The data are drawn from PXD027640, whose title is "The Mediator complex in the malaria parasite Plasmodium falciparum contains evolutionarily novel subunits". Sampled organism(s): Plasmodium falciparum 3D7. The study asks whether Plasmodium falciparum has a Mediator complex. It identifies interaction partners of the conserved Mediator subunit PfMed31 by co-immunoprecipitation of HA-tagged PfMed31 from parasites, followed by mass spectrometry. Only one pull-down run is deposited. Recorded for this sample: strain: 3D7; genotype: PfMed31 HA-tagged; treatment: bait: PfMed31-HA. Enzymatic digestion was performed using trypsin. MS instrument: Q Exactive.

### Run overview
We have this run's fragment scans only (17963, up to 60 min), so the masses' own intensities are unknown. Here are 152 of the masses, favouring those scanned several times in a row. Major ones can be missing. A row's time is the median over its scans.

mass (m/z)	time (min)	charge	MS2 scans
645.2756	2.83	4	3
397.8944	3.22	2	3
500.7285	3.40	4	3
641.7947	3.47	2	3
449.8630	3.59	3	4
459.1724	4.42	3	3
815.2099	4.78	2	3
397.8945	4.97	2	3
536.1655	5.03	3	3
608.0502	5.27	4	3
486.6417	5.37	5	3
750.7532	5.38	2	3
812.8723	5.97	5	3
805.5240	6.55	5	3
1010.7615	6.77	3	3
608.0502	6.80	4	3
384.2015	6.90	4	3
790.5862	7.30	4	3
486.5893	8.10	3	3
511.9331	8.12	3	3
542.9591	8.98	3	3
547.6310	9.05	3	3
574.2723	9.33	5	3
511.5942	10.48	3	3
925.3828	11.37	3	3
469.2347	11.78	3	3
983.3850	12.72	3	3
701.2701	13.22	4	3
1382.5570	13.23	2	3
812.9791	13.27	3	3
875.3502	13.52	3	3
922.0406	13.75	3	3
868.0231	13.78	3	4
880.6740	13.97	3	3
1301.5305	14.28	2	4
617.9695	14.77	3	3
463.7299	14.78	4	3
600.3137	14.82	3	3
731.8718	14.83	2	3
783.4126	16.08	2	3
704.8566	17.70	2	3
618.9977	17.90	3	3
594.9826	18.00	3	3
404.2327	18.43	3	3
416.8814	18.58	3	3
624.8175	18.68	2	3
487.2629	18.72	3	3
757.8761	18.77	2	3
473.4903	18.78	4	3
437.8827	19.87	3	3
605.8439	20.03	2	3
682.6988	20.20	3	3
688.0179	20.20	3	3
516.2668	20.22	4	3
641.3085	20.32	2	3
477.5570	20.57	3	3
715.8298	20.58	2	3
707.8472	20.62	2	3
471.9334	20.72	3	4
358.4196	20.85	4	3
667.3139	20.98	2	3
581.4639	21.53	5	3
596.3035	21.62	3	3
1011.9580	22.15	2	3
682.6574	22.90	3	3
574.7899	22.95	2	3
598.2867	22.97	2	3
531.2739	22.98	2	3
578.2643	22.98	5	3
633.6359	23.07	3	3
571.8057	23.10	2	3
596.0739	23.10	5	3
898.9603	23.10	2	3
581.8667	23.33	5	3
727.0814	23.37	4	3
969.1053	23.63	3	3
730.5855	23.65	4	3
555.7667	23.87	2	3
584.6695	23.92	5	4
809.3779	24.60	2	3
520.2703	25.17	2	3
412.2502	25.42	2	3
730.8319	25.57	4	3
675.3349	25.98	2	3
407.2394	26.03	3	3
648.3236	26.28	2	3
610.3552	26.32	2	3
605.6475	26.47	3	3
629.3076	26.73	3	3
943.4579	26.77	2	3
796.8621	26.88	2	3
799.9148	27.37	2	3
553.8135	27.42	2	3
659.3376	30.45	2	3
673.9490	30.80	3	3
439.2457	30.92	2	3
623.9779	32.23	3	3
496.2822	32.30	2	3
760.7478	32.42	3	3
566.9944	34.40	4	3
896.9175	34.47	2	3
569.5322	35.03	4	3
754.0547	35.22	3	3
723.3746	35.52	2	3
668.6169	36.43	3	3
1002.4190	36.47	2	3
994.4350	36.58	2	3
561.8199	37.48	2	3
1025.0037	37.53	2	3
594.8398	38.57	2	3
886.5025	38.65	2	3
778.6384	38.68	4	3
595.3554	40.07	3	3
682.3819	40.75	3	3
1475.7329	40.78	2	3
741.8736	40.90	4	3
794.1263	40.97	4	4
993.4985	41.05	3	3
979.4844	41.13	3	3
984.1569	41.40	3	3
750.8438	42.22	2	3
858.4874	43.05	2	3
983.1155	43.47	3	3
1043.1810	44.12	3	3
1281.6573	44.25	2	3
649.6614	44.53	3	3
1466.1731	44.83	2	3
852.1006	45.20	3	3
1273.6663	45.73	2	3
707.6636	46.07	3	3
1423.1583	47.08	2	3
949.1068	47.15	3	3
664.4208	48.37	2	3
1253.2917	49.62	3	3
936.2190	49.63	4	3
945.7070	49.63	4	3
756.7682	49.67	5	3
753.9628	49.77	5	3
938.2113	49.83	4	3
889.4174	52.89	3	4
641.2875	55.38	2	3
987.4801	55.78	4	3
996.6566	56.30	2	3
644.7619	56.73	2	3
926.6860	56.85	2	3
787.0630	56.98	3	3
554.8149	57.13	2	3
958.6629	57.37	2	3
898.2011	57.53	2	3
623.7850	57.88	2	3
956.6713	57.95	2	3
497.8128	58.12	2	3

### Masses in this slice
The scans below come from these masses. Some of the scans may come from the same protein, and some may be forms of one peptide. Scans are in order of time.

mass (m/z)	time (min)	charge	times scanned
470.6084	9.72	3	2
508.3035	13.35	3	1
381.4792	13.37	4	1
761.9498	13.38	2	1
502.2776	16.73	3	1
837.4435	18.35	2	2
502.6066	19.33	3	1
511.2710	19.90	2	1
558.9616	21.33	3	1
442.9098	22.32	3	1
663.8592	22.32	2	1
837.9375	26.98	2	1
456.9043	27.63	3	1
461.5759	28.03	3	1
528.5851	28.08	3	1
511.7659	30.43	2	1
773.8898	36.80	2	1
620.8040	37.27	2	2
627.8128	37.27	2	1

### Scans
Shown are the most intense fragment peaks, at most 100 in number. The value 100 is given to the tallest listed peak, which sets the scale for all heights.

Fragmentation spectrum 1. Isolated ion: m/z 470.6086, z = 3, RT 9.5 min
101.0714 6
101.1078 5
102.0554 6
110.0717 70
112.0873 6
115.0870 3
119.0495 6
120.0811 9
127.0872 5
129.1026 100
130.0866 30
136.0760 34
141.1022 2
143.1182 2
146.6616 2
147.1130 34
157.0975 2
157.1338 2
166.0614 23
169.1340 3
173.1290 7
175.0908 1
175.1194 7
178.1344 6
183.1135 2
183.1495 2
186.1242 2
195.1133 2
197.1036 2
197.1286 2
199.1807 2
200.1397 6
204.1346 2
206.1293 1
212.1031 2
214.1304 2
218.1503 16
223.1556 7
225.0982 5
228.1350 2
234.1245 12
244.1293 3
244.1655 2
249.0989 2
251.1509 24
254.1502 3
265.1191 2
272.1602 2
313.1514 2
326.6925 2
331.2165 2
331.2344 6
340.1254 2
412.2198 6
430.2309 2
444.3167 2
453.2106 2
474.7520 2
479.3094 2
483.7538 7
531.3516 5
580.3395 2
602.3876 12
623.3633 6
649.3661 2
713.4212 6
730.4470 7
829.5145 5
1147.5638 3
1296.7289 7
Marked peaks: {"147.1130": "y1 +K", "218.1503": "y2 +A", "331.2344": "y3 +L", "444.3167": "y4 +L", "531.3516": "y5 +S", "602.3876": "y6 +A", "730.4470": "y7 +Q", "829.5145": "y8 +V", "479.3094": "y9²⁺ +K", "580.3395": "y11²⁺ +SD", "1296.7289": "y12 +H", "251.1509": "b2 +IH", "453.2106": "b4 +SD", "483.7538": "b9²⁺", "129.1026": "y1-H2O", "130.0866": "y1-NH3", "200.1397": "y2-H2O", "713.4212": "y7-NH3", "474.7520": "b9-H2O²⁺", "223.1556": "a2", "197.1036": "int. HS-CO", "225.0982": "int. HS", "228.1350": "int. VQ", "244.1293": "int. DK", "254.1502": "int. ASL-H2O", "272.1602": "int. ASL", "340.1254": "int. HSD", "430.2309": "int. SDKV", "101.0714": "immonium Q", "101.1078": "immonium K", "110.0717": "immonium H"}
Rank 1: IHSDKVQASLLAK
Match probability: 99%

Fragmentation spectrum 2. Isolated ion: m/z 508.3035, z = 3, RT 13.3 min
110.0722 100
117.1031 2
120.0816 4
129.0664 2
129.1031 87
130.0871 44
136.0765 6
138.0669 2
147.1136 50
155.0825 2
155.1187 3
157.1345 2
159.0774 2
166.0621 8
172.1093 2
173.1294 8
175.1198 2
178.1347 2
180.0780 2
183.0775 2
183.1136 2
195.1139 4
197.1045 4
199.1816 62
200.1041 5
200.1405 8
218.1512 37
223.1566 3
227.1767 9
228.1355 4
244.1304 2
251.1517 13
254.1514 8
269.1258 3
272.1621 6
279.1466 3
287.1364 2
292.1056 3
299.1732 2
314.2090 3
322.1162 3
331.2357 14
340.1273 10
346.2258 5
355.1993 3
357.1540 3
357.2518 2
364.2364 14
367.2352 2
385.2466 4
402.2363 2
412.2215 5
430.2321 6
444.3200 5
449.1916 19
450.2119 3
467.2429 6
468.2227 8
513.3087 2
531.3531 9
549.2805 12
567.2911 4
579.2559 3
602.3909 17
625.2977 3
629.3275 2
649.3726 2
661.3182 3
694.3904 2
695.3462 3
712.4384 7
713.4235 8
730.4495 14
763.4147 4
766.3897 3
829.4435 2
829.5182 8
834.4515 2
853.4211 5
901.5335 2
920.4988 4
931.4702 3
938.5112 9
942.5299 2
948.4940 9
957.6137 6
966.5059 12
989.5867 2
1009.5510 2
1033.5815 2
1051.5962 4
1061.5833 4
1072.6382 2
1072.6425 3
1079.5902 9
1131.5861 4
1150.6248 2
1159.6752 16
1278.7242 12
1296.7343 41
Against scan 1, this peptide measures about 113.08 Da heavier. Shared peaks include scan 1's y2, y3, y4, y5, y6, y7, y8 and y12. Shifted by that mass: that scan's b2 to 364.2364 (b3 here).
Marked peaks: {"147.1136": "y1 +K", "218.1512": "y2 +A", "331.2357": "y3 +L", "444.3200": "y4 +L", "531.3531": "y5 +S", "602.3909": "y6 +A", "730.4495": "y7 +Q", "829.5182": "y8 +V", "957.6137": "y9 +K", "1072.6382": "y10 +D", "1159.6752": "y11 +S", "1296.7343": "y12 +H", "227.1767": "b2 +II", "364.2364": "b3 +H", "694.3904": "b6 +SDK", "1079.5902": "b10", "129.1031": "y1-H2O", "130.0871": "y1-NH3", "200.1405": "y2-H2O", "314.2090": "y3-NH3", "712.4384": "y7-H2O", "713.4235": "y7-NH3", "1278.7242": "y12-H2O", "346.2258": "b3-H2O", "1061.5833": "b10-H2O", "199.1816": "a2", "1051.5962": "a10", "159.0774": "int. AS", "172.1093": "int. QA-CO", "200.1041": "int. QA", "223.1566": "int. IH-CO", "228.1355": "int. VQ", "244.1304": "int. DK", "251.1517": "int. IH", "254.1514": "int. ASL-H2O", "269.1258": "int. QAS-H2O", "272.1621": "int. ASL", "287.1364": "int. QAS", "299.1732": "int. VQA", "322.1162": "int. HSD-H2O", "340.1273": "int. HSD", "385.2466": "int. ASLL", "430.2321": "int. SDKV", "468.2227": "int. HSDK", "110.0722": "immonium H"}
Rank 1: IIHSDKVQASLLAK
Match probability: 99%

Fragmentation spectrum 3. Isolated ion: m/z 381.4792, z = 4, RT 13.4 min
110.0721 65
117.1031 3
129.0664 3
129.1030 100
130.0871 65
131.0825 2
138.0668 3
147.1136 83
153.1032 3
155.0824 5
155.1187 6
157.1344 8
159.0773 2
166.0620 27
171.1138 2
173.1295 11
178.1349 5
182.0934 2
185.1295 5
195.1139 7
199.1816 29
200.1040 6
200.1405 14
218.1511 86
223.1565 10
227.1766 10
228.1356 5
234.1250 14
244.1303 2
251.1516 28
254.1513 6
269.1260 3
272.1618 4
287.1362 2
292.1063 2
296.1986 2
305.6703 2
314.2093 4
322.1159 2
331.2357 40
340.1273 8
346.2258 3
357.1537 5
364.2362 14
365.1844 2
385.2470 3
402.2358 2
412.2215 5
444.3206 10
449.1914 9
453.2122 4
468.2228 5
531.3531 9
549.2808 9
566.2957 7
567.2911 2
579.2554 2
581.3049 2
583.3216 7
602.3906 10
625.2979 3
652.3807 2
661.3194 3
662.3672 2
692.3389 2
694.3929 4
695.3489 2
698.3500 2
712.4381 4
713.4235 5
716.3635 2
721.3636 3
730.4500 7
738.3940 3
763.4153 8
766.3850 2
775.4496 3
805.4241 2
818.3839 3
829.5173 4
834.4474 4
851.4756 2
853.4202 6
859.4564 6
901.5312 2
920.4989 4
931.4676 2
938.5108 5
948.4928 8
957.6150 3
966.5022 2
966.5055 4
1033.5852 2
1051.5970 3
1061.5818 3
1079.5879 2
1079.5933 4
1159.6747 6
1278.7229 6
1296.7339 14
The same neutral mass as scan 2, at another charge and at about the same time. Recurring here: that scan's y4, y5, y6, y7, y8, y9, y11 and y12.
Marked peaks: {"147.1136": "y1 +K", "218.1511": "y2 +A", "331.2357": "y3 +L", "444.3206": "y4 +L", "531.3531": "y5 +S", "602.3906": "y6 +A", "730.4500": "y7 +Q", "829.5173": "y8 +V", "957.6150": "y9 +K", "1159.6747": "y11 +SD", "1296.7339": "y12 +H", "227.1766": "b2 +II", "364.2362": "b3 +H", "566.2957": "b5 +SD", "694.3929": "b6 +K", "1079.5879": "b10", "129.1030": "y1-H2O", "130.0871": "y1-NH3", "200.1405": "y2-H2O", "314.2093": "y3-NH3", "712.4381": "y7-H2O", "713.4235": "y7-NH3", "1278.7229": "y12-H2O", "346.2258": "b3-H2O", "775.4496": "b7-H2O", "1061.5818": "b10-H2O", "199.1816": "a2", "1051.5970": "a10", "131.0825": "int. AS-CO", "157.1344": "int. LA-CO", "159.0773": "int. AS", "185.1295": "int. LA", "200.1040": "int. QA", "223.1565": "int. IH-CO", "228.1356": "int. VQ", "244.1303": "int. DK", "251.1516": "int. IH", "254.1513": "int. ASL-H2O", "269.1260": "int. QAS-H2O", "272.1618": "int. ASL", "287.1362": "int. QAS", "322.1159": "int. HSD-H2O", "340.1273": "int. HSD", "385.2470": "int. ASLL", "453.2122": "int. IHSD", "468.2228": "int. HSDK", "110.0721": "immonium H"}
Rank 1: IIHSDKVQASLLAK
Match probability: 99%

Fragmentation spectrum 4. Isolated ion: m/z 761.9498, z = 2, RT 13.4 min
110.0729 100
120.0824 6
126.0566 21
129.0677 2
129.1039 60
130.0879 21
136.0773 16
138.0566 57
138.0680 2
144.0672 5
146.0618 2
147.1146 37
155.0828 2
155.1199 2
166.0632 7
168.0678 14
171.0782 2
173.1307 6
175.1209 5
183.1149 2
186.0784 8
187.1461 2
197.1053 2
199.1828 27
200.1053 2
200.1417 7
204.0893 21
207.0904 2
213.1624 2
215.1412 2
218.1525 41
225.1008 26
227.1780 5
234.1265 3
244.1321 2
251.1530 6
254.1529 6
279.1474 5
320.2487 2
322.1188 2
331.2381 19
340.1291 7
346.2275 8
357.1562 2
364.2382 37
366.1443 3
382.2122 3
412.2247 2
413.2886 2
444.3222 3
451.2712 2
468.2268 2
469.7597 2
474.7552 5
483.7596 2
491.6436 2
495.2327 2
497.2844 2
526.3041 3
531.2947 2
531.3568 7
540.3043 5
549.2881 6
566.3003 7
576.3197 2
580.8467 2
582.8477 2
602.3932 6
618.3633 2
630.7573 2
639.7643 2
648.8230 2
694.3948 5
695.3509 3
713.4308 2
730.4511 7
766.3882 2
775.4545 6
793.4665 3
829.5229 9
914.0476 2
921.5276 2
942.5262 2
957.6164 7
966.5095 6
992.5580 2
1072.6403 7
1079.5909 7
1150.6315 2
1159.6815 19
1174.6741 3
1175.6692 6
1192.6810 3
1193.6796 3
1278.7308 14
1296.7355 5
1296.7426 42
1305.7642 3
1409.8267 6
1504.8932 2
The same neutral mass as scan 3, in a different charge state and at about the same time. Recurring here: scan 3's y4, y5, y6, y7, y8, y9, y11 and y12.
Marked peaks: {"147.1146": "y1 +K", "218.1525": "y2 +A", "331.2381": "y3 +L", "444.3222": "y4 +L", "531.3568": "y5 +S", "602.3932": "y6 +A", "730.4511": "y7 +Q", "829.5229": "y8 +V", "957.6164": "y9 +K", "1072.6403": "y10 +D", "1159.6815": "y11 +S", "1296.7355": "y12 +H", "1409.8267": "y13 +I", "227.1780": "b2 +II", "364.2382": "b3 +H", "451.2712": "b4 +S", "566.3003": "b5 +D", "694.3948": "b6 +K", "793.4665": "b7 +V", "921.5276": "b8 +Q", "992.5580": "b9 +A", "1079.5909": "b10 +S", "540.3043": "b10²⁺", "1192.6810": "b11 +L", "1305.7642": "b12 +L", "129.1039": "y1-H2O", "130.0879": "y1-NH3", "200.1417": "y2-H2O", "713.4308": "y7-NH3", "1278.7308": "y12-H2O", "346.2275": "b3-H2O", "775.4545": "b7-H2O", "531.2947": "b10-H2O²⁺", "1174.6741": "b11-H2O", "199.1828": "a2", "197.1053": "int. HS-CO", "200.1053": "int. QA", "207.0904": "int. HS-H2O", "225.1008": "int. HS", "244.1321": "int. DK", "251.1530": "int. IH", "322.1188": "int. HSD-H2O", "340.1291": "int. HSD", "468.2268": "int. HSDK", "110.0729": "immonium H", "1193.6796": "b11 13C"}
Rank 1: IIHSDKVQASLLAK
Match probability: 99%

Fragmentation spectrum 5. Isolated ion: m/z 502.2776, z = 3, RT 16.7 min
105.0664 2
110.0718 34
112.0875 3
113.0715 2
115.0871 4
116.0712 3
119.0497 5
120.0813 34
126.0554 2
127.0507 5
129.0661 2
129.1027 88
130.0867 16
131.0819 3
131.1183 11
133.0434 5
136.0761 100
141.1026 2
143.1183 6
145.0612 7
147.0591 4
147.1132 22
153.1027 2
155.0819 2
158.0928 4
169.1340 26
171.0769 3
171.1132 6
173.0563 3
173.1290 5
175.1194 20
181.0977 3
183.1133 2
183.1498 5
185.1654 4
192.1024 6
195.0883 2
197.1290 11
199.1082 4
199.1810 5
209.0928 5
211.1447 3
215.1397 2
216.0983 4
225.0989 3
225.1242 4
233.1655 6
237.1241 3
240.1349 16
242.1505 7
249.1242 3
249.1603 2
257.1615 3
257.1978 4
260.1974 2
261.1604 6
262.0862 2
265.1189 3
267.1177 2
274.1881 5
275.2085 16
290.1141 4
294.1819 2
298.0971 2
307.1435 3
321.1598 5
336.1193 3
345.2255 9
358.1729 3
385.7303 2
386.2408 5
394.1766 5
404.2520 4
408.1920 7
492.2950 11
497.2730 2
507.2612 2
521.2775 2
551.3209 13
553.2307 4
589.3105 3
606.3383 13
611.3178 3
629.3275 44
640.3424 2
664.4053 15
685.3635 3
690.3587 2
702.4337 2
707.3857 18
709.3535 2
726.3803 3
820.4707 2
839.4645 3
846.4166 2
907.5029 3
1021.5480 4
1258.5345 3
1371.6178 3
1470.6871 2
Marked peaks: {"175.1194": "y1 +R", "274.1881": "y2 +V", "345.2255": "y3 +A", "492.2950": "y4 +F", "606.3383": "y5 +N", "707.3857": "y6 +T", "820.4707": "y7 +L", "907.5029": "y8 +S", "1021.5480": "y9 +N", "242.1505": "b2 +LQ", "685.3635": "b6", "158.0928": "y1-NH3", "257.1615": "y2-NH3", "589.3105": "y5-NH3", "690.3587": "y6-NH3", "225.1242": "b2-NH3", "112.0875": "immonium R-NH3", "120.0813": "immonium F"}
Rank 1: LQNKNSLTNFAVR
Match probability: 99%
Likely interfering peptide: TGIKDNPLIFEKK (3+, m/z 501.62): y1 147.1132, y2 275.2085, y3 404.2520, y4 551.3209, b6 629.3275, y5 664.4053, b7 726.3803, b8 839.4645

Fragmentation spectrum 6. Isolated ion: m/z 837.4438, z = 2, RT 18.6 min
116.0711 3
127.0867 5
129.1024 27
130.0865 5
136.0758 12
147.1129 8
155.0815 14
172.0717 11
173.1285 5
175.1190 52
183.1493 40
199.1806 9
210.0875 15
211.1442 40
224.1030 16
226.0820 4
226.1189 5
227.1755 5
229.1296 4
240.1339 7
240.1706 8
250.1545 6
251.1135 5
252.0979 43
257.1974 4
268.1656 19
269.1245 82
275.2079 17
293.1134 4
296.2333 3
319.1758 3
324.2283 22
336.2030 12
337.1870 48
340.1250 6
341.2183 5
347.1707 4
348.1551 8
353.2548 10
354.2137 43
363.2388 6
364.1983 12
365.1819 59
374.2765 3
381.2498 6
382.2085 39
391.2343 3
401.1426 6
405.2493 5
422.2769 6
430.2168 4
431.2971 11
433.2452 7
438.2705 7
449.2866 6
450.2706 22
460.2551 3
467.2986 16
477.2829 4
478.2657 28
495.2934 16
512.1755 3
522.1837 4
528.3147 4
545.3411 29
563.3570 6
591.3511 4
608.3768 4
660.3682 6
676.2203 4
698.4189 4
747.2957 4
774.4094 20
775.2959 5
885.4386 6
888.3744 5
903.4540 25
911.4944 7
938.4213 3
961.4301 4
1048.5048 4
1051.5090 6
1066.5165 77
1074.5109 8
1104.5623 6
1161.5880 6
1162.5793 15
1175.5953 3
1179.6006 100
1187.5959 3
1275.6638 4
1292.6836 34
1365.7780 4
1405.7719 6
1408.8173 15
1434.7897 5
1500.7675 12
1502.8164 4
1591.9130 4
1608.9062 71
Marked peaks: {"147.1129": "y1 +K", "275.2079": "y2 +K", "374.2765": "y3 +V", "431.2971": "y4 +G", "545.3411": "y5 +N", "660.3682": "y6 +D", "774.4094": "y7 +N", "903.4540": "y8 +E", "1066.5165": "y9 +Y", "1179.6006": "y10 +I", "1292.6836": "y11 +I", "1405.7719": "y12 +L", "1502.8164": "y13 +P", "172.0717": "b2 +NG", "269.1245": "b3 +P", "382.2085": "b4 +L", "495.2934": "b5 +I", "608.3768": "b6 +I", "129.1024": "y1-H2O", "130.0865": "y1-NH3", "257.1974": "y2-H2O", "528.3147": "y5-NH3", "885.4386": "y8-H2O", "1048.5048": "y9-H2O", "1161.5880": "y10-H2O", "1162.5793": "y10-NH3", "1275.6638": "y11-NH3", "251.1135": "b3-H2O", "252.0979": "b3-NH3", "364.1983": "b4-H2O", "365.1819": "b4-NH3", "477.2829": "b5-H2O", "478.2657": "b5-NH3", "591.3511": "b6-NH3", "354.2137": "a4", "467.2986": "a5", "127.0867": "int. GP-CO", "155.0815": "int. GP", "183.1493": "int. PL-CO", "199.1806": "int. LI-CO", "211.1442": "int. PL", "227.1755": "int. LI", "268.1656": "int. GPL", "293.1134": "int. YE", "324.2283": "int. PLI", "381.2498": "int. GPLI", "401.1426": "int. NDNG", "522.1837": "int. YEND", "136.0758": "immonium Y"}
Rank 1: NGPLIIYENDNGVKK
Match probability: 99%

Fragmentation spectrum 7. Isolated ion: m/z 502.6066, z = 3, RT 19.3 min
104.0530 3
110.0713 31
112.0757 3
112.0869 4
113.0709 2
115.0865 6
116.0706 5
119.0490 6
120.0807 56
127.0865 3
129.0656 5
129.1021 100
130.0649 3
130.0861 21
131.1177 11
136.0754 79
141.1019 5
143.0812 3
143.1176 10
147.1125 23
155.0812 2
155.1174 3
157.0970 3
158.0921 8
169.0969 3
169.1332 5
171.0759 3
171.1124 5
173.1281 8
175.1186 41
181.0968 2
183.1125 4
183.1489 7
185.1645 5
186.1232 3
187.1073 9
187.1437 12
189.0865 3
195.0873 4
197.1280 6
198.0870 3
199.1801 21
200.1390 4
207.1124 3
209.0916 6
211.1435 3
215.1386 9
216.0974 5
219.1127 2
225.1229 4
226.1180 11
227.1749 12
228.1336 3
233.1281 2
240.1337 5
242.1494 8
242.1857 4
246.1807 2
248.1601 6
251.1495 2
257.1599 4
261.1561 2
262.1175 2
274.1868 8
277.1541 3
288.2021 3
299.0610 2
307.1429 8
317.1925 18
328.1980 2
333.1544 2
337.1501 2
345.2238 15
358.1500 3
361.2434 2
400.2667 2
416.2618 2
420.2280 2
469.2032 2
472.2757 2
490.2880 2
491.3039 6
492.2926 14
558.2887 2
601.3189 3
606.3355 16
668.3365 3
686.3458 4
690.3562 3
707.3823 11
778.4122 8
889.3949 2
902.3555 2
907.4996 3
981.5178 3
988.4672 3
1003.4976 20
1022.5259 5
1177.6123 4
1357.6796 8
Compared with scan 5, this peptide measures about 0.99 Da heavier. The peaks in common include that scan's b2, y1, y2, y3, y4, y5, y6 and y8. Shifted by that mass: that scan's b6 to 686.3458, y9 to 1022.5259.
Marked peaks: {"175.1186": "y1 +R", "274.1868": "y2 +V", "345.2238": "y3 +A", "492.2926": "y4 +F", "606.3355": "y5 +N", "707.3823": "y6 +T", "907.4996": "y8 +SL", "1022.5259": "y9 +N[Deamidated]", "242.1494": "b2 +LQ", "686.3458": "b6", "158.0921": "y1-NH3", "257.1599": "y2-NH3", "690.3562": "y6-NH3", "225.1229": "b2-NH3", "668.3365": "b6-H2O", "328.1980": "a3", "333.1544": "int. NFA", "112.0869": "immonium R-NH3", "120.0807": "immonium F"}
Rank 1: LQNKN[Deamidated]SLTNFAVR
Match probability: 95%

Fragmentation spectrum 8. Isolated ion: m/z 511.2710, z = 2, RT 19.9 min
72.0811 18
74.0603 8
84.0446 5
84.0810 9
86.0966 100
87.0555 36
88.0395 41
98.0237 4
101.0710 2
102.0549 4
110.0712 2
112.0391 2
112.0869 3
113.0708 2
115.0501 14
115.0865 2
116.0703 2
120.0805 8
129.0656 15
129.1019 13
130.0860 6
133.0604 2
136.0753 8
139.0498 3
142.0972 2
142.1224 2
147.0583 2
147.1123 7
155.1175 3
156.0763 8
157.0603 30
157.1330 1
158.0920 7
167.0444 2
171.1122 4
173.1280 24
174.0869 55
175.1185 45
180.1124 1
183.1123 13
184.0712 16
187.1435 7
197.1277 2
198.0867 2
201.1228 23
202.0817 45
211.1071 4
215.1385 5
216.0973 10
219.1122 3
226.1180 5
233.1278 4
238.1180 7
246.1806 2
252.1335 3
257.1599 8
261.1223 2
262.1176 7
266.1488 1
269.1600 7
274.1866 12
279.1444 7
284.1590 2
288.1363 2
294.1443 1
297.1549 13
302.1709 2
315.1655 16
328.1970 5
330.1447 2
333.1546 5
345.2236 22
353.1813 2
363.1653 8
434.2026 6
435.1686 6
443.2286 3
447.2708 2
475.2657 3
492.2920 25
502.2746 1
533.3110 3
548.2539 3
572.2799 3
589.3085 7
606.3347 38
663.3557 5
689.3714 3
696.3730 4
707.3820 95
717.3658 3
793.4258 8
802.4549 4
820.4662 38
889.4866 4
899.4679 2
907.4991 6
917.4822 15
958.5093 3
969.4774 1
Compared with scan 5, the neutral mass is about 483.28 Da lighter. The peaks in common include scan 5's y1, y2, y3, y4, y5, y6, y7 and y8. Shifted by that mass: that scan's b6 to 202.0817 (b2 here).
Marked peaks: {"175.1185": "y1 +R", "274.1866": "y2 +V", "345.2236": "y3 +A", "492.2920": "y4 +F", "606.3347": "y5 +N", "707.3820": "y6 +T", "820.4662": "y7 +L", "907.4991": "y8 +S", "202.0817": "b2 +NS", "315.1655": "b3 +L", "158.0920": "y1-NH3", "257.1599": "y2-NH3", "328.1970": "y3-NH3", "475.2657": "y4-NH3", "589.3085": "y5-NH3", "689.3714": "y6-H2O", "802.4549": "y7-H2O", "889.4866": "y8-H2O", "184.0712": "b2-H2O", "297.1549": "b3-H2O", "87.0555": "a1", "174.0869": "a2", "171.1122": "int. AV", "173.1280": "int. SL-CO", "183.1123": "int. SL-H2O", "187.1435": "int. LT-CO", "197.1277": "int. LT-H2O", "198.0867": "int. TN-H2O", "201.1228": "int. SL", "215.1385": "int. LT", "216.0973": "int. TN", "219.1122": "int. FA", "262.1176": "int. NF", "284.1590": "int. SLT-H2O", "302.1709": "int. SLT", "333.1546": "int. NFA", "363.1653": "int. TNF", "434.2026": "int. TNFA", "72.0811": "immonium V", "74.0603": "immonium T", "86.0966": "immonium L/I", "112.0869": "immonium R-NH3", "120.0805": "immonium F"}
Rank 1: NSLTNFAVR
Match probability: 90%

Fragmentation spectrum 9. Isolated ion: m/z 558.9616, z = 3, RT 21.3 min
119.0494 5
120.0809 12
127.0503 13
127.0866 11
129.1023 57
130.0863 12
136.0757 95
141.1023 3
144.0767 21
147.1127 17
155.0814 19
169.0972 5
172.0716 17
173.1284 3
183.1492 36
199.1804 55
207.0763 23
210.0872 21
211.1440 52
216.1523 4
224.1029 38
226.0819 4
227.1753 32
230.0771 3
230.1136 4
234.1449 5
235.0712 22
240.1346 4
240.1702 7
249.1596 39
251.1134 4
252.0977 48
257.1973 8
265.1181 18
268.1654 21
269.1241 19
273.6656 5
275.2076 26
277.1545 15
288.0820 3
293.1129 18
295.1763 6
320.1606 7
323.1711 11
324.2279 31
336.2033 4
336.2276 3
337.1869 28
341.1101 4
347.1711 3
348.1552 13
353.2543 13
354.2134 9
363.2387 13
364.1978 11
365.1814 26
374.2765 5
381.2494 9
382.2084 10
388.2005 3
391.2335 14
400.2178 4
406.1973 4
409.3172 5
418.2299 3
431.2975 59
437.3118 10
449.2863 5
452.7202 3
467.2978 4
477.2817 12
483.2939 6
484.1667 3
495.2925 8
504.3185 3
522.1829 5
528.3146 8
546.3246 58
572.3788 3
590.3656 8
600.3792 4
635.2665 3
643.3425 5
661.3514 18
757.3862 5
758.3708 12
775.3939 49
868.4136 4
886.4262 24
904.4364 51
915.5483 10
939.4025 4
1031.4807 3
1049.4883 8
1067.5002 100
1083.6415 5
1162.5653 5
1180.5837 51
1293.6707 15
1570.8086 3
Compared with scan 6, this peptide measures about 0.99 Da heavier. The peaks in common include that scan's b2, b3, b4, b5, y1, y2, y3 and y4. Shifted by that mass: scan 6's y5 to 546.3246, y6 to 661.3514, y7 to 775.3939, y8 to 904.4364, y9 to 1067.5002.
Marked peaks: {"147.1127": "y1 +K", "275.2076": "y2 +K", "374.2765": "y3 +V", "431.2975": "y4 +G", "216.1523": "y4²⁺", "546.3246": "y5 +N[Deamidated]", "273.6656": "y5²⁺", "661.3514": "y6 +D", "775.3939": "y7 +N", "388.2005": "y7²⁺", "904.4364": "y8 +E", "452.7202": "y8²⁺", "1067.5002": "y9 +Y", "1180.5837": "y10 +I", "1293.6707": "y11 +I", "172.0716": "b2 +NG", "269.1241": "b3 +P", "382.2084": "b4 +L", "495.2925": "b5 +I", "129.1023": "y1-H2O", "130.0863": "y1-NH3", "257.1973": "y2-H2O", "643.3425": "y6-H2O", "757.3862": "y7-H2O", "758.3708": "y7-NH3", "886.4262": "y8-H2O", "1049.4883": "y9-H2O", "1162.5653": "y10-H2O", "251.1134": "b3-H2O", "252.0977": "b3-NH3", "364.1978": "b4-H2O", "365.1814": "b4-NH3", "477.2817": "b5-H2O", "590.3656": "b6-H2O", "144.0767": "a2", "354.2134": "a4", "467.2978": "a5", "127.0866": "int. GP-CO", "155.0814": "int. GP", "183.1492": "int. PL-CO", "199.1804": "int. LI-CO", "211.1440": "int. PL", "227.1753": "int. LI", "230.0771": "int. ND", "249.1596": "int. IY-CO", "265.1181": "int. YE-CO", "268.1654": "int. GPL", "277.1545": "int. IY", "288.0820": "int. DN[Deamidated]G", "293.1129": "int. YE", "324.2279": "int. PLI", "381.2494": "int. GPLI", "400.2178": "int. N[Deamidated]GVK", "406.1973": "int. IYE", "437.3118": "int. PLII", "522.1829": "int. YEND", "600.3792": "int. PLIIY", "136.0757": "immonium Y"}
Rank 1: NGPLIIYENDN[Deamidated]GVKK
Match probability: 99%

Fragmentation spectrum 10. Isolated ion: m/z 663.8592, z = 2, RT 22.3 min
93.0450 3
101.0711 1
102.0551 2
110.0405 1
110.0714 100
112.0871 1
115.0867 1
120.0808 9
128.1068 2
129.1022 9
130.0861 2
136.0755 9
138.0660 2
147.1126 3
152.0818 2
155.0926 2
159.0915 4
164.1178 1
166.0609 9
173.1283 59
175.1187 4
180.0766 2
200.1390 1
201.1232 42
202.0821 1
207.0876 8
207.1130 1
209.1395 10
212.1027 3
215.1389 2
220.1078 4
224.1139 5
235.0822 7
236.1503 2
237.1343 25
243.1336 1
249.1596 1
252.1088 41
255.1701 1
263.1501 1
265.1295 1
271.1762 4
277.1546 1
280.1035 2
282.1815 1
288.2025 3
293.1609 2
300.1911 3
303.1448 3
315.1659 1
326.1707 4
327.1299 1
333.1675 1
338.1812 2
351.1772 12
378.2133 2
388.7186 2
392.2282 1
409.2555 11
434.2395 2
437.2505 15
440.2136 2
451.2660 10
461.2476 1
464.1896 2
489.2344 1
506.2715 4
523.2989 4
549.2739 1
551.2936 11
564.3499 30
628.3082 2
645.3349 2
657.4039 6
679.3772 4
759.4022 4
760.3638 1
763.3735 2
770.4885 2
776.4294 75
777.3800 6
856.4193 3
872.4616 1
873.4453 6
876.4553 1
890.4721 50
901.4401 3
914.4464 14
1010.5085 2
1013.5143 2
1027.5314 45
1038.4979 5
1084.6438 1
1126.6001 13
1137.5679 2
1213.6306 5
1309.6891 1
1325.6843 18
Marked peaks: {"288.2025": "y2 +RI", "451.2660": "y3 +Y", "564.3499": "y4 +I", "679.3772": "y5 +D", "776.4294": "y6 +P", "388.7186": "y6²⁺", "890.4721": "y7 +N", "1027.5314": "y8 +H", "1126.6001": "y9 +V", "201.1232": "b2 +SI", "300.1911": "b3 +V", "437.2505": "b4 +H", "551.2936": "b5 +N", "763.3735": "b7 +PD", "876.4553": "b8 +I", "271.1762": "y2-NH3", "434.2395": "y3-NH3", "759.4022": "y6-NH3", "872.4616": "y7-H2O", "873.4453": "y7-NH3", "1010.5085": "y8-NH3", "282.1815": "b3-H2O", "173.1283": "a2", "409.2555": "a4", "523.2989": "a5", "209.1395": "int. VH-CO", "212.1027": "int. NP", "224.1139": "int. HN-CO", "237.1343": "int. VH", "249.1596": "int. IY-CO", "252.1088": "int. HN", "277.1546": "int. IY", "326.1707": "int. PDI", "327.1299": "int. NPD", "351.1772": "int. VHN", "440.2136": "int. NPDI", "464.1896": "int. HNPD", "489.2344": "int. PDIY", "645.3349": "int. PDIYR", "110.0714": "immonium H", "112.0871": "immonium R-NH3", "136.0755": "immonium Y"}
Rank 1: SIVHNPDIYRI
Match probability: 99%

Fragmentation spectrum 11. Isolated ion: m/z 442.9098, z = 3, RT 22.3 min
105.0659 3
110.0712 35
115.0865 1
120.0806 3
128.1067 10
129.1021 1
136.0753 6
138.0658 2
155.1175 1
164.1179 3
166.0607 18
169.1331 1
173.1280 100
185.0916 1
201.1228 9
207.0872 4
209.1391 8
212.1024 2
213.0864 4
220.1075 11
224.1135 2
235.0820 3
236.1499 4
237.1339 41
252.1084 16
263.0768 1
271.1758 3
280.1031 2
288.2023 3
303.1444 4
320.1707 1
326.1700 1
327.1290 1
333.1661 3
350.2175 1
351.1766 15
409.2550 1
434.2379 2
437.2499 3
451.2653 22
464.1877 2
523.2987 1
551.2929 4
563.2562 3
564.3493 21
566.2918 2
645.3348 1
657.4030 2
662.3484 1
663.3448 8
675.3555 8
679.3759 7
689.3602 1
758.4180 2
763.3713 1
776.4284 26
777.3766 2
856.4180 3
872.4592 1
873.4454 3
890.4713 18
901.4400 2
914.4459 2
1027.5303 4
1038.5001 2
Same neutral mass as scan 10, at another charge and at about the same time. The peaks in common include that scan's b7, y2, y3, y4, y5, y6, y7 and y8.
Marked peaks: {"288.2023": "y2 +RI", "451.2653": "y3 +Y", "564.3493": "y4 +I", "679.3759": "y5 +D", "776.4284": "y6 +P", "890.4713": "y7 +N", "1027.5303": "y8 +H", "201.1228": "b2 +SI", "437.2499": "b4 +VH", "551.2929": "b5 +N", "763.3713": "b7 +PD", "271.1758": "y2-NH3", "434.2379": "y3-NH3", "662.3484": "y5-NH3", "758.4180": "y6-H2O", "872.4592": "y7-H2O", "873.4454": "y7-NH3", "173.1280": "a2", "409.2550": "a4", "523.2987": "a5", "185.0916": "int. PD-CO", "209.1391": "int. VH-CO", "212.1024": "int. NP", "213.0864": "int. PD", "224.1135": "int. HN-CO", "237.1339": "int. VH", "252.1084": "int. HN", "320.1707": "int. YR", "326.1700": "int. PDI", "327.1290": "int. NPD", "350.2175": "int. IVH", "351.1766": "int. VHN", "464.1877": "int. HNPD", "645.3348": "int. PDIYR", "110.0712": "immonium H", "136.0753": "immonium Y"}
Rank 1: SIVHNPDIYRI
Match probability: 99%

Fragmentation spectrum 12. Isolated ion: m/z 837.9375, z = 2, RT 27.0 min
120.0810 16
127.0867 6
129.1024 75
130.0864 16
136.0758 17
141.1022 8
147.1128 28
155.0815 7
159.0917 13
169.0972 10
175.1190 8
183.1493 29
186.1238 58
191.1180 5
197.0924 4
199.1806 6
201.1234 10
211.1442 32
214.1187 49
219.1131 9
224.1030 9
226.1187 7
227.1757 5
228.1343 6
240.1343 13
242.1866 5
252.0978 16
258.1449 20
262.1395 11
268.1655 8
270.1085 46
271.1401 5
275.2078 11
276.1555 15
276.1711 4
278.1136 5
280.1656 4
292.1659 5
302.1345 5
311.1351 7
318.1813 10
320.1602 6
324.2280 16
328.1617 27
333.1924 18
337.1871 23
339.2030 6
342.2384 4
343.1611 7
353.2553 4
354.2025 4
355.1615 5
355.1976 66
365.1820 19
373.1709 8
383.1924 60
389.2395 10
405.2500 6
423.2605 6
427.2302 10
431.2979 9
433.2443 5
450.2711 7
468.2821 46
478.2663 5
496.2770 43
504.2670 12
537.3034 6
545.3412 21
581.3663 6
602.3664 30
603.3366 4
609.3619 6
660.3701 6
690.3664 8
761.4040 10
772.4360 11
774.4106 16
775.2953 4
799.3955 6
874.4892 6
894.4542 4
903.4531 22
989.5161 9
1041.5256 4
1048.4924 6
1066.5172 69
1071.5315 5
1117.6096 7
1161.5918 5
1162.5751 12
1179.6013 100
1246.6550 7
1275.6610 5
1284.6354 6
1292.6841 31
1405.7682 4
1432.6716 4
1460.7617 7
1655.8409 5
The same neutral mass as scan 9, at another charge, but 6 min later. A modification may sit on another residue here, which would move the fragments between the two sites. Recurring here: that scan's y1, y2 and y4.
Marked peaks: {"147.1128": "y1 +K", "275.2078": "y2 +K", "431.2979": "y4 +GV", "545.3412": "y5 +N", "660.3701": "y6 +D", "774.4106": "y7 +N", "903.4531": "y8 +E", "1066.5172": "y9 +Y", "1179.6013": "y10 +I", "1292.6841": "y11 +I", "1405.7682": "y12 +L", "270.1085": "b3 +N[Deamidated]GP", "383.1924": "b4 +L", "496.2770": "b5 +I", "609.3619": "b6 +I", "129.1024": "y1-H2O", "130.0864": "y1-NH3", "1161.5918": "y10-H2O", "1162.5751": "y10-NH3", "1275.6610": "y11-NH3", "252.0978": "b3-H2O", "365.1820": "b4-H2O", "478.2663": "b5-H2O", "355.1976": "a4", "468.2821": "a5", "581.3663": "a6", "268.1655": "int. GPL", "271.1401": "int. NGV", "324.2280": "int. PLI", "136.0758": "immonium Y"}
Rank 1: N[Deamidated]GPLIIYENDNGVKK
Match probability: 98%

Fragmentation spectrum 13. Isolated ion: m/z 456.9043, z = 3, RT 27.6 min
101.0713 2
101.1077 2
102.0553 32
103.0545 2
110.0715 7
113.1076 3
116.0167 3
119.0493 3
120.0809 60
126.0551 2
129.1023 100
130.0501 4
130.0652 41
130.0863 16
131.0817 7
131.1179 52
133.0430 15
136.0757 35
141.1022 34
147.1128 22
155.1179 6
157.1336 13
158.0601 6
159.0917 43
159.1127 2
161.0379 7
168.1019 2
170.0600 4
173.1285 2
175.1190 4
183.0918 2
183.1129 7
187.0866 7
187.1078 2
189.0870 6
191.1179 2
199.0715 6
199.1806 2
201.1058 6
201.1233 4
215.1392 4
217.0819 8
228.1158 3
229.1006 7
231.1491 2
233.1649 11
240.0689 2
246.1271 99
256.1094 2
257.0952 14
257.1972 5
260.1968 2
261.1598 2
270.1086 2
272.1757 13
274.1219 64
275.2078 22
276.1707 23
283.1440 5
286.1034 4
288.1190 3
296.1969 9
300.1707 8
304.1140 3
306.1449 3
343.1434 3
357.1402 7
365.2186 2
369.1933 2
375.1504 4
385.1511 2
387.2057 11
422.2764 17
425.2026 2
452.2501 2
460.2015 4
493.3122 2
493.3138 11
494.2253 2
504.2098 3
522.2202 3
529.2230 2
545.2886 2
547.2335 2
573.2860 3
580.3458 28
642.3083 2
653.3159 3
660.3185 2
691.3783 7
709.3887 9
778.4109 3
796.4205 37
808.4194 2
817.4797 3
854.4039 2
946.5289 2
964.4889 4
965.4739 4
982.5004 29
Marked peaks: {"147.1128": "y1 +K", "275.2078": "y2 +K", "422.2764": "y3 +F", "493.3138": "y4 +A", "580.3458": "y5 +S", "709.3887": "y6 +E", "796.4205": "y7 +S", "982.5004": "y8 +W", "274.1219": "b2 +LC[Carbamidomethyl]", "387.2057": "b3 +I", "573.2860": "b4 +W", "660.3185": "b5 +S", "129.1023": "y1-H2O", "130.0863": "y1-NH3", "257.1972": "y2-H2O", "691.3783": "y6-H2O", "778.4109": "y7-H2O", "964.4889": "y8-H2O", "965.4739": "y8-NH3", "256.1094": "b2-H2O", "369.1933": "b3-H2O", "642.3083": "b5-H2O", "246.1271": "a2", "545.2886": "a4", "189.0870": "int. SE-CO", "199.0715": "int. SE-H2O", "217.0819": "int. SE", "270.1086": "int. ESA-H2O", "272.1757": "int. IW-CO", "276.1707": "int. FK", "286.1034": "int. SES-H2O", "288.1190": "int. ESA", "300.1707": "int. IW", "304.1140": "int. SES", "306.1449": "int. SAF", "375.1504": "int. SESA", "460.2015": "int. C[Carbamidomethyl]IW", "547.2335": "int. C[Carbamidomethyl]IWS", "101.1077": "immonium K", "102.0553": "immonium E", "120.0809": "immonium F", "133.0430": "immonium C(cam)", "159.0917": "immonium W"}
Rank 1: LC[Carbamidomethyl]IWSESAFKK
Match probability: 99%

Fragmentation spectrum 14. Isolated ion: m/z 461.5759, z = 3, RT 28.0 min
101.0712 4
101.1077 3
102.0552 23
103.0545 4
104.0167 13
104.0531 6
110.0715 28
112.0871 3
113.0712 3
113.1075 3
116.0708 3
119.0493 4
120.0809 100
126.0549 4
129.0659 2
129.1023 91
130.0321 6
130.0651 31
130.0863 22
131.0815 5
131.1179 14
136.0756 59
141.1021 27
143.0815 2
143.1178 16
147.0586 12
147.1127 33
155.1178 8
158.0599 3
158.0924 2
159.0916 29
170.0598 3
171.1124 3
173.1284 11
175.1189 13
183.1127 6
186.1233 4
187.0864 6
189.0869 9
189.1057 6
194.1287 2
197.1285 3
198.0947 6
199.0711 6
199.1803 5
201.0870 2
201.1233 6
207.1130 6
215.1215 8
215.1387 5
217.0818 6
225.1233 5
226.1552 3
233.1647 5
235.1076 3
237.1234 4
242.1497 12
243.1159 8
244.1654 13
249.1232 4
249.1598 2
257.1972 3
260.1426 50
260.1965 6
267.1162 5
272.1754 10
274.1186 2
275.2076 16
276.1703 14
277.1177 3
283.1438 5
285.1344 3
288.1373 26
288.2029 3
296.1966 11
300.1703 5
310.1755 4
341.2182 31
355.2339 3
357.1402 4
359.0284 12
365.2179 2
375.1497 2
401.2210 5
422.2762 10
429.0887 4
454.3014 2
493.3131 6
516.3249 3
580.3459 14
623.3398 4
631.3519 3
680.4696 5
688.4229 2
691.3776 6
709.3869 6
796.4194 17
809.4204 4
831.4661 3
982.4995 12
Against scan 13, this peptide measures about 14.01 Da heavier. The peaks in common include scan 13's y1, y2, y3, y4, y5, y6, y7 and y8. Shifted by that mass: that scan's b2 to 288.1373, b3 to 401.2210.
Marked peaks: {"147.1127": "y1 +K", "275.2076": "y2 +K", "422.2762": "y3 +F", "493.3131": "y4 +A", "580.3459": "y5 +S", "709.3869": "y6 +E", "796.4194": "y7 +S", "982.4995": "y8 +W", "288.1373": "b2 +LC[Propionamide]", "401.2210": "b3 +I", "129.1023": "y1-H2O", "130.0863": "y1-NH3", "257.1972": "y2-H2O", "691.3776": "y6-H2O", "260.1426": "a2", "375.1497": "int. SESA", "101.1077": "immonium K", "102.0552": "immonium E", "120.0809": "immonium F", "159.0916": "immonium W"}
Rank 1: LC[Propionamide]IWSESAFKK
Match probability: 75%
Also possible: another sequence or form, 25%

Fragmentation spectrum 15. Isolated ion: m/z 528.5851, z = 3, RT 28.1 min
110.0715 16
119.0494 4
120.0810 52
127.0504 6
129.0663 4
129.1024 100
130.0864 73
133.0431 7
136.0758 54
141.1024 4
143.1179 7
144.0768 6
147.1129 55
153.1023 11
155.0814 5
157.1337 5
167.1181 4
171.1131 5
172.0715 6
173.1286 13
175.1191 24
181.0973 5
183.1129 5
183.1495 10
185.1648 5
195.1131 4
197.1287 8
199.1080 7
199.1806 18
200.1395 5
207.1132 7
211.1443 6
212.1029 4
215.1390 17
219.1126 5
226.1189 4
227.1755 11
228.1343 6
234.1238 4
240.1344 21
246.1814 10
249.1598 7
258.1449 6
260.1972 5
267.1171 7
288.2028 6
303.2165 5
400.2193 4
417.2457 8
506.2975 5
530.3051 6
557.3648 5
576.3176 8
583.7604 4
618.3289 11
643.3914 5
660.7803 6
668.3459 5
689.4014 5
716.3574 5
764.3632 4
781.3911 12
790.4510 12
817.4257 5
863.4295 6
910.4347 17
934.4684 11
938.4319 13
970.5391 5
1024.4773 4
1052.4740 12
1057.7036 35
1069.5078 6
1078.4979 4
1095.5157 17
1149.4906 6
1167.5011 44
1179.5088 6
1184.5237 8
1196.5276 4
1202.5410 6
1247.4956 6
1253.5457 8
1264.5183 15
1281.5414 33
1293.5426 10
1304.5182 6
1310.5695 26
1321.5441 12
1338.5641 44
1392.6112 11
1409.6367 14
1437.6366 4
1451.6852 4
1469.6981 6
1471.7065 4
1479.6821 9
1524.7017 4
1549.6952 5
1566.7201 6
Compared with scan 6, the neutral mass is about 90.14 Da lighter. Shared peaks include scan 6's b2 and y1. Shifted by that mass: that scan's y11 to 1202.5410 (y10 here).
Marked peaks: {"147.1129": "y1 +K", "246.1814": "y2 +V", "417.2457": "y4 +NG", "1202.5410": "y10", "1469.6981": "y13 +GPL", "172.0715": "b2 +NG", "938.4319": "b8", "1052.4740": "b9 +N", "1167.5011": "b10 +D", "1281.5414": "b11 +N", "1338.5641": "b12 +G", "1437.6366": "b13 +V", "129.1024": "y1-H2O", "130.0864": "y1-NH3", "400.2193": "y4-NH3", "1184.5237": "y10-H2O", "1451.6852": "y13-H2O", "1149.4906": "b10-H2O", "1264.5183": "b11-NH3", "1321.5441": "b12-NH3", "144.0768": "a2", "910.4347": "a8", "1024.4773": "a9", "1253.5457": "a11", "1310.5695": "a12", "1409.6367": "a13", "136.0758": "immonium Y"}
Rank 1: NGPLIIYENDNGVK with a calcium ion in place of two protons (+37.947 Da); the site is not settled
Match probability: 90%

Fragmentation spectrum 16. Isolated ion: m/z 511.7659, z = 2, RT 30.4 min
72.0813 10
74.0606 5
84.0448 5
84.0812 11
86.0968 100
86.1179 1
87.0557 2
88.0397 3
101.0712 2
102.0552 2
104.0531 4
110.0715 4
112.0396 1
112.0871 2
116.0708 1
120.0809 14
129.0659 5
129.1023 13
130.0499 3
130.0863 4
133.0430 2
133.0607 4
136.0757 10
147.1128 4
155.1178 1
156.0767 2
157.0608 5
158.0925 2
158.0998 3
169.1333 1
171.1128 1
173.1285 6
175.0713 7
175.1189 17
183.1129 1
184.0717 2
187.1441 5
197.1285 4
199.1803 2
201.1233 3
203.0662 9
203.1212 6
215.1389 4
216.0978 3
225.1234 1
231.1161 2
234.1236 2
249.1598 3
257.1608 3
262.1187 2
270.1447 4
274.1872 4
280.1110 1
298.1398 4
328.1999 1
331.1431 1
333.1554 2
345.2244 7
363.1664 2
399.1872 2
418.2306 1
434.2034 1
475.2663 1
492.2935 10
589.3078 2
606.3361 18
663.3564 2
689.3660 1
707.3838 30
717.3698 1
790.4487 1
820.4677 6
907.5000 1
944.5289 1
Relative to scan 8, this peptide measures about 0.99 Da heavier. Shared peaks include that scan's y1, y2, y3, y4, y5, y6, y7 and y8. Shifted by that mass: that scan's b2 to 203.0662.
Marked peaks: {"175.1189": "y1 +R", "274.1872": "y2 +V", "345.2244": "y3 +A", "492.2935": "y4 +F", "606.3361": "y5 +N", "707.3838": "y6 +T", "820.4677": "y7 +L", "907.5000": "y8 +S", "203.0662": "b2 +N[Deamidated]S", "158.0925": "y1-NH3", "257.1608": "y2-NH3", "328.1999": "y3-NH3", "475.2663": "y4-NH3", "589.3078": "y5-NH3", "298.1398": "b3-H2O", "399.1872": "b4-H2O", "88.0397": "a1", "175.0713": "a2", "171.1128": "int. AV", "173.1285": "int. SL-CO", "183.1129": "int. SL-H2O", "187.1441": "int. LT-CO", "197.1285": "int. LT-H2O", "201.1233": "int. SL", "215.1389": "int. LT", "216.0978": "int. TN", "234.1236": "int. NF-CO", "262.1187": "int. NF", "333.1554": "int. NFA", "363.1664": "int. TNF", "434.2034": "int. TNFA", "72.0813": "immonium V", "74.0606": "immonium T", "86.0968": "immonium L/I", "87.0557": "immonium N", "112.0871": "immonium R-NH3", "120.0809": "immonium F"}
Rank 1: N[Deamidated]SLTNFAVR
Match probability: 99%

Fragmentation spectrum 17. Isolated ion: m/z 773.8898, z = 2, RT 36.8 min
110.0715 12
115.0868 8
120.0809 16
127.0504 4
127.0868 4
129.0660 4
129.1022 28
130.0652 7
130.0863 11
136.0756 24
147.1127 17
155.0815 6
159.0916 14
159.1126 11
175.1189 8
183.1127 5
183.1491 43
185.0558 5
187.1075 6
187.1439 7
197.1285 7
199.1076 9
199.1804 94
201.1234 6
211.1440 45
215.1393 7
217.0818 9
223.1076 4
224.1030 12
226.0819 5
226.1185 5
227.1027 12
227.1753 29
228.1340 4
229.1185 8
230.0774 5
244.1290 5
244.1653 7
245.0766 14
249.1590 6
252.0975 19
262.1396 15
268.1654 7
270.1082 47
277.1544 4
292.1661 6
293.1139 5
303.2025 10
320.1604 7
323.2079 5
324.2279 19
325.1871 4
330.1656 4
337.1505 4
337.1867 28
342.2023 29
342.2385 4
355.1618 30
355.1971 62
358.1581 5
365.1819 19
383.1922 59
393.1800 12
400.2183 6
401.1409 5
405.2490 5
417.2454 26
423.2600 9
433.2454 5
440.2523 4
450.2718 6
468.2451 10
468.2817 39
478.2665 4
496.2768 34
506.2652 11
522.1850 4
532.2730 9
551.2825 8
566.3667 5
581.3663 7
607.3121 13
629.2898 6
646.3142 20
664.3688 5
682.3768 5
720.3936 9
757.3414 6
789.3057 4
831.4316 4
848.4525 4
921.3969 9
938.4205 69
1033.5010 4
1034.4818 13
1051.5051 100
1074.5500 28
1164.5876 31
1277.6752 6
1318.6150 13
Against scan 12, this peptide measures about 128.10 Da lighter. Shared peaks include that scan's b3, b4, b5 and y1. Moved by the same mass: that scan's y4 to 303.2025 (y3 here), y5 to 417.2454 (y4 here), y6 to 532.2730 (y5 here), y7 to 646.3142 (y6 here), y9 to 938.4205 (y8 here).
Marked peaks: {"147.1127": "y1 +K", "303.2025": "y3 +GV", "417.2454": "y4 +N", "532.2730": "y5 +D", "646.3142": "y6 +N", "938.4205": "y8 +YE", "1051.5051": "y9 +I", "1164.5876": "y10 +I", "1277.6752": "y11 +L", "270.1082": "b3 +N[Deamidated]GP", "383.1922": "b4 +L", "496.2768": "b5 +I", "129.1022": "y1-H2O", "130.0863": "y1-NH3", "400.2183": "y4-NH3", "629.2898": "y6-NH3", "757.3414": "y7-H2O", "921.3969": "y8-NH3", "1033.5010": "y9-H2O", "1034.4818": "y9-NH3", "252.0975": "b3-H2O", "365.1819": "b4-H2O", "478.2665": "b5-H2O", "355.1971": "a4", "468.2817": "a5", "268.1654": "int. GPL", "324.2279": "int. PLI", "401.1409": "int. NDNG", "522.1850": "int. YEND", "136.0756": "immonium Y"}
Rank 1: N[Deamidated]GPLIIYENDNGVK
Match probability: 99%

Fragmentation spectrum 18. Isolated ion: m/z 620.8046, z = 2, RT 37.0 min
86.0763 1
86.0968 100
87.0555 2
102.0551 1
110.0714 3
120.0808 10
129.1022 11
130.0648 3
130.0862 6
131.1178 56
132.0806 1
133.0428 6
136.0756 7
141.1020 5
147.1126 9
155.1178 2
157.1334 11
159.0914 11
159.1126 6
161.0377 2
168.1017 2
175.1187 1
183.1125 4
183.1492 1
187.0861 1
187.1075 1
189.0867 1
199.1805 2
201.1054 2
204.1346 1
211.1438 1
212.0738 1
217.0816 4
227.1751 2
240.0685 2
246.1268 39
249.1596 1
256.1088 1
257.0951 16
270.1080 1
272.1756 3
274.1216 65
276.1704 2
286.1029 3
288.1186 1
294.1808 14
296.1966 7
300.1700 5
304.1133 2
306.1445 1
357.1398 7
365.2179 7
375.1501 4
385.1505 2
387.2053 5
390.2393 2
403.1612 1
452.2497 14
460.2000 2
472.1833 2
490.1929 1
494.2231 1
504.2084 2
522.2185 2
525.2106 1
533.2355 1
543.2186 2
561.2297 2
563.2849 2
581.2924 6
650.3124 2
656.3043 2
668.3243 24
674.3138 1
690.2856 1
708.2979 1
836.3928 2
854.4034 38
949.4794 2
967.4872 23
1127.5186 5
Relative to scan 13, this peptide measures about 128.10 Da lighter. Shared peaks include scan 13's b2, b3 and y1. Shifted by that mass: scan 13's y3 to 294.1808 (y2 here), y4 to 365.2179 (y3 here), y5 to 452.2497 (y4 here), y6 to 581.2924 (y5 here), y7 to 668.3243 (y6 here).
Marked peaks: {"147.1126": "y1 +K", "294.1808": "y2 +F", "365.2179": "y3 +A", "452.2497": "y4 +S", "581.2924": "y5 +E", "668.3243": "y6 +S", "854.4034": "y7 +W", "967.4872": "y8 +I", "1127.5186": "y9 +C[Carbamidomethyl]", "274.1216": "b2 +LC[Carbamidomethyl]", "387.2053": "b3 +I", "129.1022": "y1-H2O", "130.0862": "y1-NH3", "276.1704": "y2-H2O", "563.2849": "y5-H2O", "650.3124": "y6-H2O", "836.3928": "y7-H2O", "949.4794": "y8-H2O", "256.1088": "b2-H2O", "246.1268": "a2", "189.0867": "int. SE-CO", "217.0816": "int. SE", "270.1080": "int. ESA-H2O", "272.1756": "int. IW-CO", "286.1029": "int. SES-H2O", "288.1186": "int. ESA", "300.1700": "int. IW", "304.1133": "int. SES", "306.1445": "int. SAF", "375.1501": "int. SESA", "385.1505": "int. WSE-H2O", "403.1612": "int. WSE", "460.2000": "int. C[Carbamidomethyl]IW", "490.1929": "int. WSES", "86.0968": "immonium L/I", "102.0551": "immonium E", "120.0808": "immonium F", "133.0428": "immonium C(cam)", "159.0914": "immonium W"}
Rank 1: LC[Carbamidomethyl]IWSESAFK
Match probability: 99%

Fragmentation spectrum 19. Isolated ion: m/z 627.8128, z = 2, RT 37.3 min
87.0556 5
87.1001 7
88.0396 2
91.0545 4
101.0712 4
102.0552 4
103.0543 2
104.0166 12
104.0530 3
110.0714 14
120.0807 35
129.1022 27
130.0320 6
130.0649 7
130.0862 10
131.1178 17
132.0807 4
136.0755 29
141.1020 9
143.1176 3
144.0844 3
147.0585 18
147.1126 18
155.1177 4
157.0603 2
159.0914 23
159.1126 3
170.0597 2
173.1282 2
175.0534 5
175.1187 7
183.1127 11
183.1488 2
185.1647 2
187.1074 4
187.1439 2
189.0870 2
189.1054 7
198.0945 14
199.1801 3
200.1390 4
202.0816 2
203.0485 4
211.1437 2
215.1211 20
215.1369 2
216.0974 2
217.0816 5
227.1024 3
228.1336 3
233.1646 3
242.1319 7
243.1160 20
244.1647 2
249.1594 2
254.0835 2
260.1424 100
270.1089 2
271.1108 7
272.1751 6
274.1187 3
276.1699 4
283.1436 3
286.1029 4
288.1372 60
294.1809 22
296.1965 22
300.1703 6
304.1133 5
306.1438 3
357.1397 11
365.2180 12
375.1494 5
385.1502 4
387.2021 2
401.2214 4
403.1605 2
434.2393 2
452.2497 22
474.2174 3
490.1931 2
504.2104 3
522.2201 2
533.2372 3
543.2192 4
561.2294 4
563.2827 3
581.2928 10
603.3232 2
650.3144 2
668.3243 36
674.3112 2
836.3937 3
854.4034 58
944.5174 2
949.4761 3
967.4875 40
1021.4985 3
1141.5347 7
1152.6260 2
Relative to scan 18, the neutral mass is about 14.02 Da heavier. Recurring here: that scan's y1, y2, y3, y4, y5, y6, y7 and y8. Shifted by that mass: that scan's b2 to 288.1372, b3 to 401.2214, y9 to 1141.5347.
Marked peaks: {"147.1126": "y1 +K", "294.1809": "y2 +F", "365.2180": "y3 +A", "452.2497": "y4 +S", "581.2928": "y5 +E", "668.3243": "y6 +S", "854.4034": "y7 +W", "967.4875": "y8 +I", "1141.5347": "y9 +C[Propionamide]", "288.1372": "b2 +LC[Propionamide]", "401.2214": "b3 +I", "129.1022": "y1-H2O", "130.0862": "y1-NH3", "276.1699": "y2-H2O", "434.2393": "y4-H2O", "563.2827": "y5-H2O", "650.3144": "y6-H2O", "836.3937": "y7-H2O", "949.4761": "y8-H2O", "260.1424": "a2", "189.0870": "int. SE-CO", "217.0816": "int. SE", "272.1751": "int. IW-CO", "274.1187": "int. WS", "286.1029": "int. SES-H2O", "300.1703": "int. IW", "304.1133": "int. SES", "306.1438": "int. SAF", "375.1494": "int. SESA", "385.1502": "int. WSE-H2O", "387.2021": "int. IWS", "403.1605": "int. WSE", "474.2174": "int. C[Propionamide]IW", "490.1931": "int. WSES", "102.0552": "immonium E", "120.0807": "immonium F", "159.0914": "immonium W"}
Rank 1: LC[Propionamide]IWSESAFK
Match probability: 90%

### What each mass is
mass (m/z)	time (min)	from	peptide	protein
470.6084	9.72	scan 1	IHSDKVQASLLAK	Large ribosomal subunit protein uL4 (Q8I431)
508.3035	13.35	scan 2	IIHSDKVQASLLAK	Large ribosomal subunit protein uL4 (Q8I431)
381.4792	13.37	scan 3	IIHSDKVQASLLAK	Large ribosomal subunit protein uL4 (Q8I431)
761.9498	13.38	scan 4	IIHSDKVQASLLAK	Large ribosomal subunit protein uL4 (Q8I431)
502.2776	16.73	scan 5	LQNKNSLTNFAVR	Large ribosomal subunit protein uL4 (Q8I431)
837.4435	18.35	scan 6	NGPLIIYENDNGVKK	Large ribosomal subunit protein uL4 (Q8I431)
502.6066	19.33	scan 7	LQNKN[Deamidated]SLTNFAVR	Large ribosomal subunit protein uL4 (Q8I431)
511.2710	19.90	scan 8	NSLTNFAVR	Large ribosomal subunit protein uL4 (Q8I431)
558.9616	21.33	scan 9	NGPLIIYENDN[Deamidated]GVKK	Large ribosomal subunit protein uL4 (Q8I431)
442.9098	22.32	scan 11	SIVHNPDIYRI	Large ribosomal subunit protein uL4 (Q8I431)
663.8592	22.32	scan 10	SIVHNPDIYRI	Large ribosomal subunit protein uL4 (Q8I431)
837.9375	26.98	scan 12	N[Deamidated]GPLIIYENDNGVKK	Large ribosomal subunit protein uL4 (Q8I431)
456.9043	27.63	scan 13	LC[Carbamidomethyl]IWSESAFKK	Large ribosomal subunit protein uL4 (Q8I431)
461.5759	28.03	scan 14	LC[Propionamide]IWSESAFKK (uncertain)	Large ribosomal subunit protein uL4 (Q8I431), if the peptide is right
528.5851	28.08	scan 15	NGPLIIYENDNGVK and a calcium ion in place of two protons (+37.947 Da), position not fixed by the fragments	Large ribosomal subunit protein uL4 (Q8I431)
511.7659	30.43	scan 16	N[Deamidated]SLTNFAVR	Large ribosomal subunit protein uL4 (Q8I431)
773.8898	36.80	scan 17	N[Deamidated]GPLIIYENDNGVK	Large ribosomal subunit protein uL4 (Q8I431)
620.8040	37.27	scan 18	LC[Carbamidomethyl]IWSESAFK	Large ribosomal subunit protein uL4 (Q8I431)
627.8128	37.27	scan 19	LC[Propionamide]IWSESAFK	Large ribosomal subunit protein uL4 (Q8I431)

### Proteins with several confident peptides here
- Scans 1, 2, 3, 4, 5, 6, 7, 8, 9, 10, 11, 12, 13, 15, 16, 17, 18 and 19: 9 peptides of Large ribosomal subunit protein uL4 (PF3D7_0507100, Q8I431). These scans cover residues 205-219, 249-259, 282-305 and 313-325 of its 411 residues. Scan 14 may belong here too.